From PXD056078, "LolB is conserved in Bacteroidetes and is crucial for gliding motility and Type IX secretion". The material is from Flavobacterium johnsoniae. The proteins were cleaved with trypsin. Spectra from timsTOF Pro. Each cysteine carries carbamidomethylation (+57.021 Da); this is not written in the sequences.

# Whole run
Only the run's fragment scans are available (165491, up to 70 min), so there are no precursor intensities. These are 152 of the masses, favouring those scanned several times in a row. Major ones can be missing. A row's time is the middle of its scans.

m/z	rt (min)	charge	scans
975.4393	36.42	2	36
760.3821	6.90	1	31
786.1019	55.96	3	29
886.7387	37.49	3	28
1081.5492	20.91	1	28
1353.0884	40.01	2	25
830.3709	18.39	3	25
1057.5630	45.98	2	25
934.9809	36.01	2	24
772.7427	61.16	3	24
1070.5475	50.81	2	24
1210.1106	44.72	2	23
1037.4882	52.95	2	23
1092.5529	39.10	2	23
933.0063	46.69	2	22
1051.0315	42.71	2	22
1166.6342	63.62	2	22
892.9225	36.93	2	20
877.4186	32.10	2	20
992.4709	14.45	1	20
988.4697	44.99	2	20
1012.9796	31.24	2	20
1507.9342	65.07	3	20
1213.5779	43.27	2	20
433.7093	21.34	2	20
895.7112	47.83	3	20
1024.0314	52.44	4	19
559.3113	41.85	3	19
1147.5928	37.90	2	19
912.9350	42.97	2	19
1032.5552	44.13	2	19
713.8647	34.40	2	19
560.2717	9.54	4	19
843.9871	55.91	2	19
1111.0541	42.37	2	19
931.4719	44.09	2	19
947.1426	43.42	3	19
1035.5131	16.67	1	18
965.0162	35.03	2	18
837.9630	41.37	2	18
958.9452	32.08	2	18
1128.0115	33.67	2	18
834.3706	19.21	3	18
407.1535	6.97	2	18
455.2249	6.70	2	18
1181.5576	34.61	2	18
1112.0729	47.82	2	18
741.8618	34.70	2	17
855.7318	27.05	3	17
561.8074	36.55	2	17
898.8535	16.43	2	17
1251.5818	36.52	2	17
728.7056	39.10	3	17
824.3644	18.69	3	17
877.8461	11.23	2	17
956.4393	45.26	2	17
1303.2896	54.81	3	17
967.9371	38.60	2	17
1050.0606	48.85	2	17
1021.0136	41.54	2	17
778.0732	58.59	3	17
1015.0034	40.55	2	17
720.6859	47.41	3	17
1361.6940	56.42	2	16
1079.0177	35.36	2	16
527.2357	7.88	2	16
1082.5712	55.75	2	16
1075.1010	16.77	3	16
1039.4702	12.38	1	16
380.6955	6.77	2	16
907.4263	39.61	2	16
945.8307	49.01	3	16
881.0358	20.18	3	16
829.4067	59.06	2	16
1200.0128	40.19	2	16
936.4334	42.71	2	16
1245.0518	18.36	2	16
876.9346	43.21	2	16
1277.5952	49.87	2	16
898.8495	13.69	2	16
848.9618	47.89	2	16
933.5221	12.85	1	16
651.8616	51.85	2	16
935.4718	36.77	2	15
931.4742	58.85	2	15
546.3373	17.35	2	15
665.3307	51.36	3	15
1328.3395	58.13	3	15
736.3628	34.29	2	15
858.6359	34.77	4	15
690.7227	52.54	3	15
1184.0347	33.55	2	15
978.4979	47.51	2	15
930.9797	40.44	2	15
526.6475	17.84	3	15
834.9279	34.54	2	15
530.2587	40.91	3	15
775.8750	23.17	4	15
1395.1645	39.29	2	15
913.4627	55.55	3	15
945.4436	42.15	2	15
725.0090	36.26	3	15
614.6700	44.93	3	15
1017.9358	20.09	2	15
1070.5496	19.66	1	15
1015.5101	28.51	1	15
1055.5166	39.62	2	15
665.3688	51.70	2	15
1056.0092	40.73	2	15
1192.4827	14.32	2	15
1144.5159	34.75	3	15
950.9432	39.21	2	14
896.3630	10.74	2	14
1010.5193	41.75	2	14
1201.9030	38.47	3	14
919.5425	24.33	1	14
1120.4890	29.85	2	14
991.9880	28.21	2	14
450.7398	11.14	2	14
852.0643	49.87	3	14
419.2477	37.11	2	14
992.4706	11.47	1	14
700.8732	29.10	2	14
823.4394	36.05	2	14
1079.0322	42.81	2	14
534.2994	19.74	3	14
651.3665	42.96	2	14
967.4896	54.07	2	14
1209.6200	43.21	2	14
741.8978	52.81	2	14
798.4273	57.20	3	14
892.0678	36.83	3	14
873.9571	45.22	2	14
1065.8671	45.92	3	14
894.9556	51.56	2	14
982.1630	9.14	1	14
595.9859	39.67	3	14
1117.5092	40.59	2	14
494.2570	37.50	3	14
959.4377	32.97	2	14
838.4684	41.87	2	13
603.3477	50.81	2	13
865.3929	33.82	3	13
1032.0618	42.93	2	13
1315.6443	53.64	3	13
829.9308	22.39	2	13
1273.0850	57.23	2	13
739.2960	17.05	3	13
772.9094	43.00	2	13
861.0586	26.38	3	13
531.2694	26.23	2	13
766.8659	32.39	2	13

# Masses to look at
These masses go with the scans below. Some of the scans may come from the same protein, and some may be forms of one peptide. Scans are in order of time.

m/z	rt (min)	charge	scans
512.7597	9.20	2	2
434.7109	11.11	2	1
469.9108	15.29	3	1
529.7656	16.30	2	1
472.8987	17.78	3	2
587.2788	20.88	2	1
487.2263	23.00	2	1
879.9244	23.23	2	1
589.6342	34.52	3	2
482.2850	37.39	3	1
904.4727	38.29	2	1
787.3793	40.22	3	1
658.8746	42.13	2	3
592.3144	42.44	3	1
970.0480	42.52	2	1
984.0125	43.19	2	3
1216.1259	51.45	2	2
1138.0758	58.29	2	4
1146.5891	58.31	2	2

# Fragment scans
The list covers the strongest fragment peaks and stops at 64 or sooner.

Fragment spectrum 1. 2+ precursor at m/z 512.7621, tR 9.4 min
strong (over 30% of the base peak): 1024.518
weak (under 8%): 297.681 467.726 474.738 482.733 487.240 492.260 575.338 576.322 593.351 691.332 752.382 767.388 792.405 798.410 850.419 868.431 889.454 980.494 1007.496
Leading candidate: TNTDVYRR 0.90
Interpreted peaks: prec (1024.52) | b7 (850.42) | y6-17 (792.41) | y4 (593.35) | y4-17 (576.32) | y4-18 (575.34)

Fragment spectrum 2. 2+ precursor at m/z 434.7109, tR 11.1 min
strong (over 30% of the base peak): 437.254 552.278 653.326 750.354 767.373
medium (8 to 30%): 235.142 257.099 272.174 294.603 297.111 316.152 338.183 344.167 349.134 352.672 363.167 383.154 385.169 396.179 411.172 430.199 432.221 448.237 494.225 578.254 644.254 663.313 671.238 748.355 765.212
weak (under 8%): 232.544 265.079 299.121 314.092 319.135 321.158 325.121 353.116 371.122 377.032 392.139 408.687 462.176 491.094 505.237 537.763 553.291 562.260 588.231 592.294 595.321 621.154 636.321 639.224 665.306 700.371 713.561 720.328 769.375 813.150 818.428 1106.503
Leading candidate: TNTDVYR 0.99
Interpreted peaks: y5 (653.33) | y4 (552.28) | y6 (767.37) | y3 (437.25) | y2 (338.18) | int(TDV) (316.15) | y2-17 (321.16)

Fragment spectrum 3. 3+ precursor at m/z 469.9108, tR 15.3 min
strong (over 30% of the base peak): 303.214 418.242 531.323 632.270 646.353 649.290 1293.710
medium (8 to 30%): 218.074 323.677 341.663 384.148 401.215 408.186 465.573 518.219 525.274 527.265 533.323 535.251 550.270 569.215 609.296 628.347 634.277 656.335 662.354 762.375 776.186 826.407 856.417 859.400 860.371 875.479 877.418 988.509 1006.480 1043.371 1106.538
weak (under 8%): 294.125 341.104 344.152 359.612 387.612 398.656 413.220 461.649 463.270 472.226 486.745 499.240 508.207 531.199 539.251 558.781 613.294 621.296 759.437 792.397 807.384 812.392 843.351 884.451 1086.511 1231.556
Leading candidate: KYQDNIDIDKR 0.99
Interpreted peaks: y5 (646.35) | y2 (303.21) | b5 (649.29) | y4 (531.32) | b5-17 (632.27) | y3 (418.24) | y5-18 (628.35) | y8 (988.51) | b4 (535.25) | b4-17 (518.22) | b7-18 (859.40) | b7 (877.42) | y9-17(2+) (550.27) | y3-17 (401.22) | y5(2+) (323.68) | b7-17 (860.37) | b6 (762.38) | y9(2+) (558.78) | y6 (759.44) | b8-18(2+) (486.75) | a5 (621.30)

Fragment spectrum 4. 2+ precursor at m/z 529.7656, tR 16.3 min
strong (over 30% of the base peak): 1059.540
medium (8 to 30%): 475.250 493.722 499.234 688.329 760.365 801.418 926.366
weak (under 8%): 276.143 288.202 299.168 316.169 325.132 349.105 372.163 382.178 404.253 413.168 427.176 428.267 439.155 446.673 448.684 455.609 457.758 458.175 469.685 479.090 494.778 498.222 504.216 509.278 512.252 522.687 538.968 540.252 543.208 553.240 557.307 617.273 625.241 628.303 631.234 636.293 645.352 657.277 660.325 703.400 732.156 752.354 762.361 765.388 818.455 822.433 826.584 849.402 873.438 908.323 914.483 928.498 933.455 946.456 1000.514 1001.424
Leading candidate: ANIDQDINR 0.90
Interpreted peaks: y6 (760.37) | y7 (873.44) | y6-17(2+) (372.16) | b6 (657.28) | y5-17 (628.30) | b7-18 (752.35) | b3 (299.17)

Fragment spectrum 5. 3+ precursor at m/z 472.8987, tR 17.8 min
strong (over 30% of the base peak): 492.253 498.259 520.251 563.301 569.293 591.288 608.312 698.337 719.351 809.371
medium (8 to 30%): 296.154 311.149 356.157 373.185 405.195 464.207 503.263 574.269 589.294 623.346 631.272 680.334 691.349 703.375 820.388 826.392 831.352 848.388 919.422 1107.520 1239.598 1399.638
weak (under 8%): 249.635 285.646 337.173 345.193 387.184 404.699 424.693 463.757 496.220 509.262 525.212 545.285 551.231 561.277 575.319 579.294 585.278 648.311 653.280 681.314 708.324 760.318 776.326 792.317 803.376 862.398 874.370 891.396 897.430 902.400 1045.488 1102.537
Leading candidate: SREFAQEAWHR 0.99
Interpreted peaks: y4 (569.29) | y5 (698.34) | b5 (591.29) | b4 (520.25) | y3 (498.26) | b6 (719.35) | y6-17 (809.37) | a4 (492.25) | a6 (691.35) | b3 (373.19) | b7 (848.39) | y5-18 (680.33) | b8 (919.42) | y6 (826.39) | y6-17(2+) (405.20) | b5-17 (574.27) | b7-17 (831.35) | b3-17 (356.16) | y6-18(2+) (404.70) | b8-17 (902.40) | y3(2+) (249.64) | b7(2+) (424.69) | y7 (897.43) | y5-17 (681.31) | a3 (345.19)

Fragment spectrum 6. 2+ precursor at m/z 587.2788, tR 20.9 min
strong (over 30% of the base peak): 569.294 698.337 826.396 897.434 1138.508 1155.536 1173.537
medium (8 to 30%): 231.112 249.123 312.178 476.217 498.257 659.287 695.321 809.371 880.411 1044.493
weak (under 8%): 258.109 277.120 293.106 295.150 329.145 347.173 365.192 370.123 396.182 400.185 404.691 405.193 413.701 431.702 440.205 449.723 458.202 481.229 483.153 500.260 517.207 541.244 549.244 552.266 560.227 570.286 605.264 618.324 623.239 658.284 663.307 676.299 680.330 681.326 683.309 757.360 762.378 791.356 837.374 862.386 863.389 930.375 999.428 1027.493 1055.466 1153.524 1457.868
Compared with scan 5, the neutral mass is about 243.13 Da lighter. The peaks in common include that scan's y3, y4, y5, y6 and y7. Moved by the same mass: scan 5's b4 to 277.12 (b2 here), b6 to 476.22 (b4 here), b7 to 605.26 (b5 here), b8 to 676.30 (b6 here).
Leading candidate: EFAQEAWHR 0.99
Interpreted peaks: prec (1173.54) | y7 (897.43) | y5 (698.34) | y6 (826.40) | y4 (569.29) | y3 (498.26) | y6-17 (809.37) | y8 (1044.49) | a2 (249.12) | y7-17 (880.41) | y2 (312.18) | b4 (476.22) | b2 (277.12) | y8-17 (1027.49) | int(QE) (258.11) | int(FAQ) (347.17) | b5 (605.26) | b4-18 (458.20) | y2-17 (295.15) | y3-17 (481.23) | y6-17(2+) (405.19) | y6-18(2+) (404.69) | y5-18 (680.33) | b7 (862.39) | int(AQEA) (400.19) | y4-17 (552.27) | b8 (999.43) | int(AQE) (329.15) | b6-18 (658.28) | y6(2+) (413.70) | b6 (676.30)

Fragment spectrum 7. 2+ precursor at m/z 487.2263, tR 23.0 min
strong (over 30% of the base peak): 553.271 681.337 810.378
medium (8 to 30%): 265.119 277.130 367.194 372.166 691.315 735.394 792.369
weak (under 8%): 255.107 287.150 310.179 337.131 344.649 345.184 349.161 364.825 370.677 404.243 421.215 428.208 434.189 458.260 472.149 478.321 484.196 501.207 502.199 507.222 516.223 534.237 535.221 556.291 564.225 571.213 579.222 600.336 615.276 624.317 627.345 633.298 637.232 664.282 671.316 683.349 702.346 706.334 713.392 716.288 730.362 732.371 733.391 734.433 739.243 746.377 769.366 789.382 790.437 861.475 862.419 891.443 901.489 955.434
Leading candidate: YEGAWGYK 0.99
Interpreted peaks: y6 (681.34) | y7 (810.38) | y4 (553.27) | y7-18 (792.37) | a2 (265.12) | int(GAWG) (372.17) | y3 (367.19) | y5 (624.32) | y2 (310.18) | b6 (664.28)

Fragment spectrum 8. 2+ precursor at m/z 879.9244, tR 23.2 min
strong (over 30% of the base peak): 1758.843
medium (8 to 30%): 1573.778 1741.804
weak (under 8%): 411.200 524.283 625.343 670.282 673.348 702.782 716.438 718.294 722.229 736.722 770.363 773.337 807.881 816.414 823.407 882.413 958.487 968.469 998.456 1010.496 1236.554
Leading candidate: NAPQLTHNVSFSGGSDK 0.60
Interpreted peaks: prec (1758.84) | y15 (1573.78) | b5 (524.28) | b4 (411.20) | b9-17 (958.49)

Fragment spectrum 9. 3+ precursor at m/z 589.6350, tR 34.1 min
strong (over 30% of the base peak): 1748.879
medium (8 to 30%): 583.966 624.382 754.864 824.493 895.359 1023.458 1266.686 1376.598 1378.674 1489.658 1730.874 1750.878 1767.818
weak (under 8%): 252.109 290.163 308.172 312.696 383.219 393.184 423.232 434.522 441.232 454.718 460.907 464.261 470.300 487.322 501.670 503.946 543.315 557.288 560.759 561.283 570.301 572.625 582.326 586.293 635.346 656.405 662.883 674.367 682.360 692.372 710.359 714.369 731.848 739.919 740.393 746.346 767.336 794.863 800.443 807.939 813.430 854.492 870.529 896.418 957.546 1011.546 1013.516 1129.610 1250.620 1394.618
Leading candidate: EELEHFQMVHNIIK 0.99
Interpreted peaks: y10 (1266.69) | y11-17 (1378.67) | prec-17(3+) (583.97) | b11-18 (1376.60) | y5 (624.38) | y7 (854.49) | b11 (1394.62) | y4 (487.32) | y5(2+) (312.70) | b6-18 (767.34) | y9 (1129.61) | int(VHNI) (464.26) | b6(2+) (393.18) | y4-17 (470.30)

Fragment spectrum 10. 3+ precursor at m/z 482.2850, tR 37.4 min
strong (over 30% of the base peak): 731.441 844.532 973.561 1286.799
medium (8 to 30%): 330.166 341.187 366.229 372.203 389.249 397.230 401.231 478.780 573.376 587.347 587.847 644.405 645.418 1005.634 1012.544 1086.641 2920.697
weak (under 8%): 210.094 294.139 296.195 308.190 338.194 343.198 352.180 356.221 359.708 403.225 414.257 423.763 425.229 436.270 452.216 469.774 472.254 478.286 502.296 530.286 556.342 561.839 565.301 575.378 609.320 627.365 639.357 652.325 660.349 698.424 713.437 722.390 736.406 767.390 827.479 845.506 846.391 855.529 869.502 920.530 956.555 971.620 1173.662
Leading candidate: SAISLELSAALNKK 0.99
Interpreted peaks: y7 (731.44) | y9 (973.56) | y8 (844.53) | y10 (1086.64) | int(SLE) (330.17) | y5 (573.38) | y11(2+) (587.35) | y3 (389.25) | y7(2+) (366.23) | b4-18 (341.19) | y9-17(2+) (478.78) | y6 (644.41) | y7-18 (713.44) | y5-17 (556.34) | y11 (1173.66) | int(LSAA) (343.20) | y9-18(2+) (478.29) | y8-17(2+) (414.26) | y9-17 (956.56)

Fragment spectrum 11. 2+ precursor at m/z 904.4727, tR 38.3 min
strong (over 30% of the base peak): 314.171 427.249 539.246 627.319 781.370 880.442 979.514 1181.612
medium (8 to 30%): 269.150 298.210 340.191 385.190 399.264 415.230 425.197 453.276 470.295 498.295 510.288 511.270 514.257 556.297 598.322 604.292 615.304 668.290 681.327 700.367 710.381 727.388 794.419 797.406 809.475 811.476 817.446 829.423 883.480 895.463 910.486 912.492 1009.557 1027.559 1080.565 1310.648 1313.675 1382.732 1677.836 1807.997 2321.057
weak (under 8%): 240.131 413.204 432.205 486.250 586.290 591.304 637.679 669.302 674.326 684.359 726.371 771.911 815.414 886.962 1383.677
Leading candidate: IAELAETTVVIETM[+15.9949]SGK 0.99
Interpreted peaks: y8 (880.44) | b3 (314.17) | y7 (781.37) | b4 (427.25) | y9 (979.51) | y11 (1181.61) | y5 (539.25) | b5 (498.30) | b7-18 (710.38) | b9-18 (910.49) | y10 (1080.57) | y6 (668.29) | y12 (1310.65) | b10-18 (1009.56) | b8 (829.42) | y6-64 (604.29) | b10 (1027.56) | y16-17 (1677.84) | a5 (470.30) | prec-18(2+) (895.46) | y11(2+) (591.30) | y8-17(2+) (432.21)

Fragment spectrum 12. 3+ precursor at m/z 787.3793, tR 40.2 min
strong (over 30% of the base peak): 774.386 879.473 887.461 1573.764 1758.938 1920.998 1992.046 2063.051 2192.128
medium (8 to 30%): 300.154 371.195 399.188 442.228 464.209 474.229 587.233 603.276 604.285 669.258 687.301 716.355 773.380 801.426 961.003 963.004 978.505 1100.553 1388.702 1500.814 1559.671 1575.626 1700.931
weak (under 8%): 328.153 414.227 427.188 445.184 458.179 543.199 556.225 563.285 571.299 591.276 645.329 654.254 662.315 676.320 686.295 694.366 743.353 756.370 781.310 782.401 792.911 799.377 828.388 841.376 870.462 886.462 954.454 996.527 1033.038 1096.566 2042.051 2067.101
Leading candidate: no confident match
Some peaks fit a peptide that may have been co-isolated: NDGWNVIGIEPSDR (2+, m/z 786.38): y4 (474.23) | y5 (603.28) | y6 (716.36) | y7 (773.38) | b7 (799.38) | y8 (886.46)

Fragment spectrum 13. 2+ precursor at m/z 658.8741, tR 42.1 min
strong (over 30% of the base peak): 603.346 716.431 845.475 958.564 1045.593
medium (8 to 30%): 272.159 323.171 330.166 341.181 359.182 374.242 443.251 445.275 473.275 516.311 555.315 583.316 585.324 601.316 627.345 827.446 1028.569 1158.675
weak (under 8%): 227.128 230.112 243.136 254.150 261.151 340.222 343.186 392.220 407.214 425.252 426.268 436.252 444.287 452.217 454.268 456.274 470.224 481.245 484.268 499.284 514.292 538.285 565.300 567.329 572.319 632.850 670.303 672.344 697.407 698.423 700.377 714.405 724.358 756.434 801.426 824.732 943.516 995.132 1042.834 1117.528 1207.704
Relative to scan 10, this peptide measures about 128.10 Da lighter. Moved by the same mass: scan 10's y3 to 261.15 (y2 here), y5 to 445.28 (y4 here), y6 to 516.31 (y5 here), y7 to 603.35 (y6 here), y8 to 716.43 (y7 here).
Leading candidate: SAISLELSAALNK 0.99
Interpreted peaks: y8 (845.48) | y7 (716.43) | y10 (1045.59) | y6 (603.35) | y9 (958.56) | y5 (516.31) | int(SLE) (330.17) | y11 (1158.68) | y6-18 (585.32) | y10-17 (1028.57) | b4-18 (341.18) | b6-18 (583.32) | y8-18 (827.45) | y3 (374.24) | y4 (445.28) | b6 (601.32) | int(ISLE) (443.25) | b3 (272.16) | b5-18 (454.27) | b3-18 (254.15) | int(LE) (243.14) | int(SAA) (230.11) | y2 (261.15) | b7 (714.41) | y5-17 (499.28) | b10 (943.52) | y10-18(2+) (514.29) | b8 (801.43) | y7-18 (698.42)

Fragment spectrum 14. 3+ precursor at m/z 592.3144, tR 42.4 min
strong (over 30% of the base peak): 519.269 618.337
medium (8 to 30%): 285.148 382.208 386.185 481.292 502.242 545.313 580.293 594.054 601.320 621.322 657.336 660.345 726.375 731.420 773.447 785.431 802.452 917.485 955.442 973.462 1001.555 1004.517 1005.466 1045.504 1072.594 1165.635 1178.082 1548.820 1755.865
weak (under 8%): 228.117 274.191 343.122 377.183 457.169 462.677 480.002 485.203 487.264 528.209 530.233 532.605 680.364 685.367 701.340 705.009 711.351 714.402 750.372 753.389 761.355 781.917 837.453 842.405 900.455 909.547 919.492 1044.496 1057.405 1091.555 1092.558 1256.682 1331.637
Leading candidate: GGAVTLGQSSDALVNMVR 0.90
Interpreted peaks: y5 (618.34) | y4 (519.27) | y6 (731.42) | y7 (802.45) | y8 (917.49) | y9 (1004.52) | b11 (973.46) | y5-17 (601.32) | y4-17 (502.24) | b11-18 (955.44) | y7-17 (785.43) | y10+i (1092.56) | b9-18 (753.39) | y10 (1091.56) | y6-17 (714.40) | y2 (274.19) | y8-17 (900.46) | b12 (1044.50)

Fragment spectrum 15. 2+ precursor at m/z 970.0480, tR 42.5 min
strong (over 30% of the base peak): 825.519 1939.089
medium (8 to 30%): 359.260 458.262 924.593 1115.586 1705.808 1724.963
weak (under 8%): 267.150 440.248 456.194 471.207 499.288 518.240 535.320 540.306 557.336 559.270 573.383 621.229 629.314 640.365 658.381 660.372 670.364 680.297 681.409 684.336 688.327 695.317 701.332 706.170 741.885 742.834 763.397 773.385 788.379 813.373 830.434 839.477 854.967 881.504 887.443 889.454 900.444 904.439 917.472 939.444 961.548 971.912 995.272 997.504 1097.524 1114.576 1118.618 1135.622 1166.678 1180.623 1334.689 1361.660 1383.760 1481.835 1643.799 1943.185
Leading candidate: TISGVVTDGGGAVPGVNVIVK 0.99
Interpreted peaks: prec (1939.09) | y8 (825.52) | y19 (1724.96) | y9 (924.59) | y3 (359.26) | b5 (458.26) | b12-18 (997.50) | y13 (1166.68) | b6 (557.34) | b9 (830.43) | b13 (1114.58) | y16 (1481.84) | b7 (658.38) | b10 (887.44) | b7-18 (640.37) | prec-17(2+) (961.55) | b5-18 (440.25)

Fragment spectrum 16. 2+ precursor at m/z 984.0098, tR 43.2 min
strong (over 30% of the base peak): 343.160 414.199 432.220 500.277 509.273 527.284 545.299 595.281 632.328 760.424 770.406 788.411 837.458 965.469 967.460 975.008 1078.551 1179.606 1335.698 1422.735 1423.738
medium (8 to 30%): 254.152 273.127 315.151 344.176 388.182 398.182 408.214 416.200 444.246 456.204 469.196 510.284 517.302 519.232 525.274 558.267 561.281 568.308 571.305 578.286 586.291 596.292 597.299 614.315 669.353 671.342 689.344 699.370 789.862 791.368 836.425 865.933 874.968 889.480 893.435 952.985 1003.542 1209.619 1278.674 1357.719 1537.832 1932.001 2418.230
Leading candidate: TTSAALSGVTLEQLYQER 0.99
Interpreted peaks: y9 (1179.61) | y11 (1335.70) | b5-18 (414.20) | b9 (788.41) | y3 (432.22) | y7 (965.47) | y4 (595.28) | y8 (1078.55) | y12+i (1423.74) | b4-18 (343.16) | prec-18(2+) (975.01) | b9-18 (770.41) | a9 (760.42) | b7 (632.33) | b6-18 (527.28) | y12 (1422.74) | b6 (545.30) | b10 (889.48) | y10 (1278.67) | b8 (689.34) | a6 (517.30) | b8-18 (671.34) | y6 (836.43) | b7-18 (614.32)

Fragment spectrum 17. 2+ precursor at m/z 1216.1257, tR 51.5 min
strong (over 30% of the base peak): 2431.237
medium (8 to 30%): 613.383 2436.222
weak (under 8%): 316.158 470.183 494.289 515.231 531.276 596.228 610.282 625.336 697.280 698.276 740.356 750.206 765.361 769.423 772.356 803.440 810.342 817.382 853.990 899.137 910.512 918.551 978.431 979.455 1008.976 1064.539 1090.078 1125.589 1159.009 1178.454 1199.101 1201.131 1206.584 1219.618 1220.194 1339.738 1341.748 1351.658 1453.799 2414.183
Leading candidate: RVFPIPTNAMVLNPALTQNDGY 0.90
Interpreted peaks: prec (2431.24) | b5 (613.38) | b21(2+) (1125.59) | b13 (1453.80) | y6 (697.28) | y5 (596.23)

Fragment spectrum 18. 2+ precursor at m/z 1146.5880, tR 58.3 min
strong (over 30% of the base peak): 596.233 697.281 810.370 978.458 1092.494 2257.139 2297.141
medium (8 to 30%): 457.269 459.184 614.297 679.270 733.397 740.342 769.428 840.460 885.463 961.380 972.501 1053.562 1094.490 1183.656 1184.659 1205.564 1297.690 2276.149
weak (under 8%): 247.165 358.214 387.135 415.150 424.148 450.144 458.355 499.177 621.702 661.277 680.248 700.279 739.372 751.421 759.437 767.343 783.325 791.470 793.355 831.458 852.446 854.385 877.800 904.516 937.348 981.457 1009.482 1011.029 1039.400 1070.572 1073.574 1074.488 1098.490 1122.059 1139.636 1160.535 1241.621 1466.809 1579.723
Leading candidate: VFPIPTNAM[+15.9949]VLNPALTQNDGY with an M+1 precursor 0.85; VFPIPTNAMVLNP[+15.9949]ALTQNDGY with an M+1 precursor 0.05
Too few site-determining ions to place the modification firmly.
Interpreted peaks (top candidate): y9 (978.46) | y6 (697.28) | y10 (1092.49) | y5 (596.23) | y7 (810.37) | y11 (1205.56) | y6-18 (679.27) | b7 (769.43) | int(TQND) (459.18) | b8 (840.46) | y6-17 (680.25) | y10-18 (1074.49) | b7-18 (751.42) | int(FPI) (358.21)

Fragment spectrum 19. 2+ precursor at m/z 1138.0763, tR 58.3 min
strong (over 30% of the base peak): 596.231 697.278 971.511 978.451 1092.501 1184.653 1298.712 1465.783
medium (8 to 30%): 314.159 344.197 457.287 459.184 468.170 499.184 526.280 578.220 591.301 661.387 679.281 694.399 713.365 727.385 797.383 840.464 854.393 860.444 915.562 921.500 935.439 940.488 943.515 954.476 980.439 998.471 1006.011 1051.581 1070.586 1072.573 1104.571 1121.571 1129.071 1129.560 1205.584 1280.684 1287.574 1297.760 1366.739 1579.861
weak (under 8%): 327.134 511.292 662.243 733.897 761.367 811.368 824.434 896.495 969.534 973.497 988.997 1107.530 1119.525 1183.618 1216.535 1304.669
Against scan 17, this peptide measures about 156.10 Da lighter. The peaks in common include scan 17's y5 and y6. Shifted by that mass: that scan's b5 to 457.29 (b4 here).
Leading candidate: VFPIPTNAMVLNPALTQNDGY 0.99
Interpreted peaks: y6 (697.28) | y9 (978.45) | y10 (1092.50) | y5 (596.23) | b14 (1465.78) | b9 (971.51) | b8 (840.46) | y6-18 (679.28) | b10 (1070.59) | b3 (344.20) | y4 (468.17) | y11 (1205.58) | b4 (457.29) | int(TQND) (459.18) | prec-17(2+) (1129.56) | b12-17 (1280.68) | b9-17 (954.48) | y5-18 (578.22) | prec-18(2+) (1129.07) | a9 (943.52) | int(PALTQ) (511.29) | y12 (1304.67)

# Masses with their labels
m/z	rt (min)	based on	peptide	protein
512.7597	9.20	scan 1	TNTDVYRR	RagB/SusD domain protein (A5FF76)
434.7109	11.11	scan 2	TNTDVYR	RagB/SusD domain protein (A5FF76)
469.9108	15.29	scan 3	KYQDNIDIDKR	tRNA-(Ms[2]io[6]A)-hydroxylase (A0A1M5GF53)
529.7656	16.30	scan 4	ANIDQDINR	SusC-like TonB-dependent receptor (A5FIL8)
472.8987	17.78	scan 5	SREFAQEAWHR	RagB/SusD domain protein (A5FF76)
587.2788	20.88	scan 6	EFAQEAWHR	RagB/SusD domain protein (A5FF76)
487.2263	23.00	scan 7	YEGAWGYK	RagB/SusD domain protein (A5FF76)
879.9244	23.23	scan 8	NAPQLTHNVSFSGGSDK (uncertain)	SusC-like TonB-dependent receptor (A5FIL8), if the peptide is right
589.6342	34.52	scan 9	EELEHFQMVHNIIK	tRNA-(Ms[2]io[6]A)-hydroxylase (A0A1M5GF53)
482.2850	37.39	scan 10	SAISLELSAALNKK	Sec translocon accessory complex subunit YajC (A0A1M7C745)
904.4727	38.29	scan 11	IAELAETTVVIETM[+15.9949]SGK	Sec translocon accessory complex subunit YajC (A0A1M7C745)
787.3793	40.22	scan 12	unknown	-
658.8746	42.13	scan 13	SAISLELSAALNK	Sec translocon accessory complex subunit YajC (A0A1M7C745)
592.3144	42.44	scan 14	GGAVTLGQSSDALVNMVR	RagB/SusD domain protein (A5FF76)
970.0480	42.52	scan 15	TISGVVTDGGGAVPGVNVIVK	SusC-like TonB-dependent receptor (A5FIL8)
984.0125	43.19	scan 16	TTSAALSGVTLEQLYQER	RagB/SusD domain protein (A5FF76)
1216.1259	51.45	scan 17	RVFPIPTNAMVLNPALTQNDGY	RagB/SusD domain protein (A5FF76)
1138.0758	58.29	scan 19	VFPIPTNAMVLNPALTQNDGY	RagB/SusD domain protein (A5FF76)
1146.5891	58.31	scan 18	VFPIPTNAM[+15.9949]VLNPALTQNDGY with an M+1 precursor (site uncertain)	RagB/SusD domain protein (A5FF76)

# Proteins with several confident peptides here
- Scans 1, 2, 5, 6, 7, 14, 16, 17, 18 and 19: 9 peptides of RagB/SusD domain protein (Fjoh_3126, A5FF76). These scans cover residues 443-460, 464-492 and 501-537 of its 537 residues.
- Scans 3 and 9: 2 peptides of tRNA-(Ms[2]io[6]A)-hydroxylase (SAMN05444388_101385, A0A1M5GF53). These scans cover residues 61-74 and 160-170 of its 193 residues.
- Scans 4 and 15: 2 peptides of SusC-like TonB-dependent receptor (Fjoh_1924, A5FIL8). These scans cover residues 26-46 and 346-354 of its 1035 residues. Scan 8 may belong here too.
- Scans 10, 11 and 13: 3 peptides of Sec translocon accessory complex subunit YajC (SAMN05444388_10658, A0A1M7C745). These scans cover residues 55-71 and 77-90 of its 91 residues.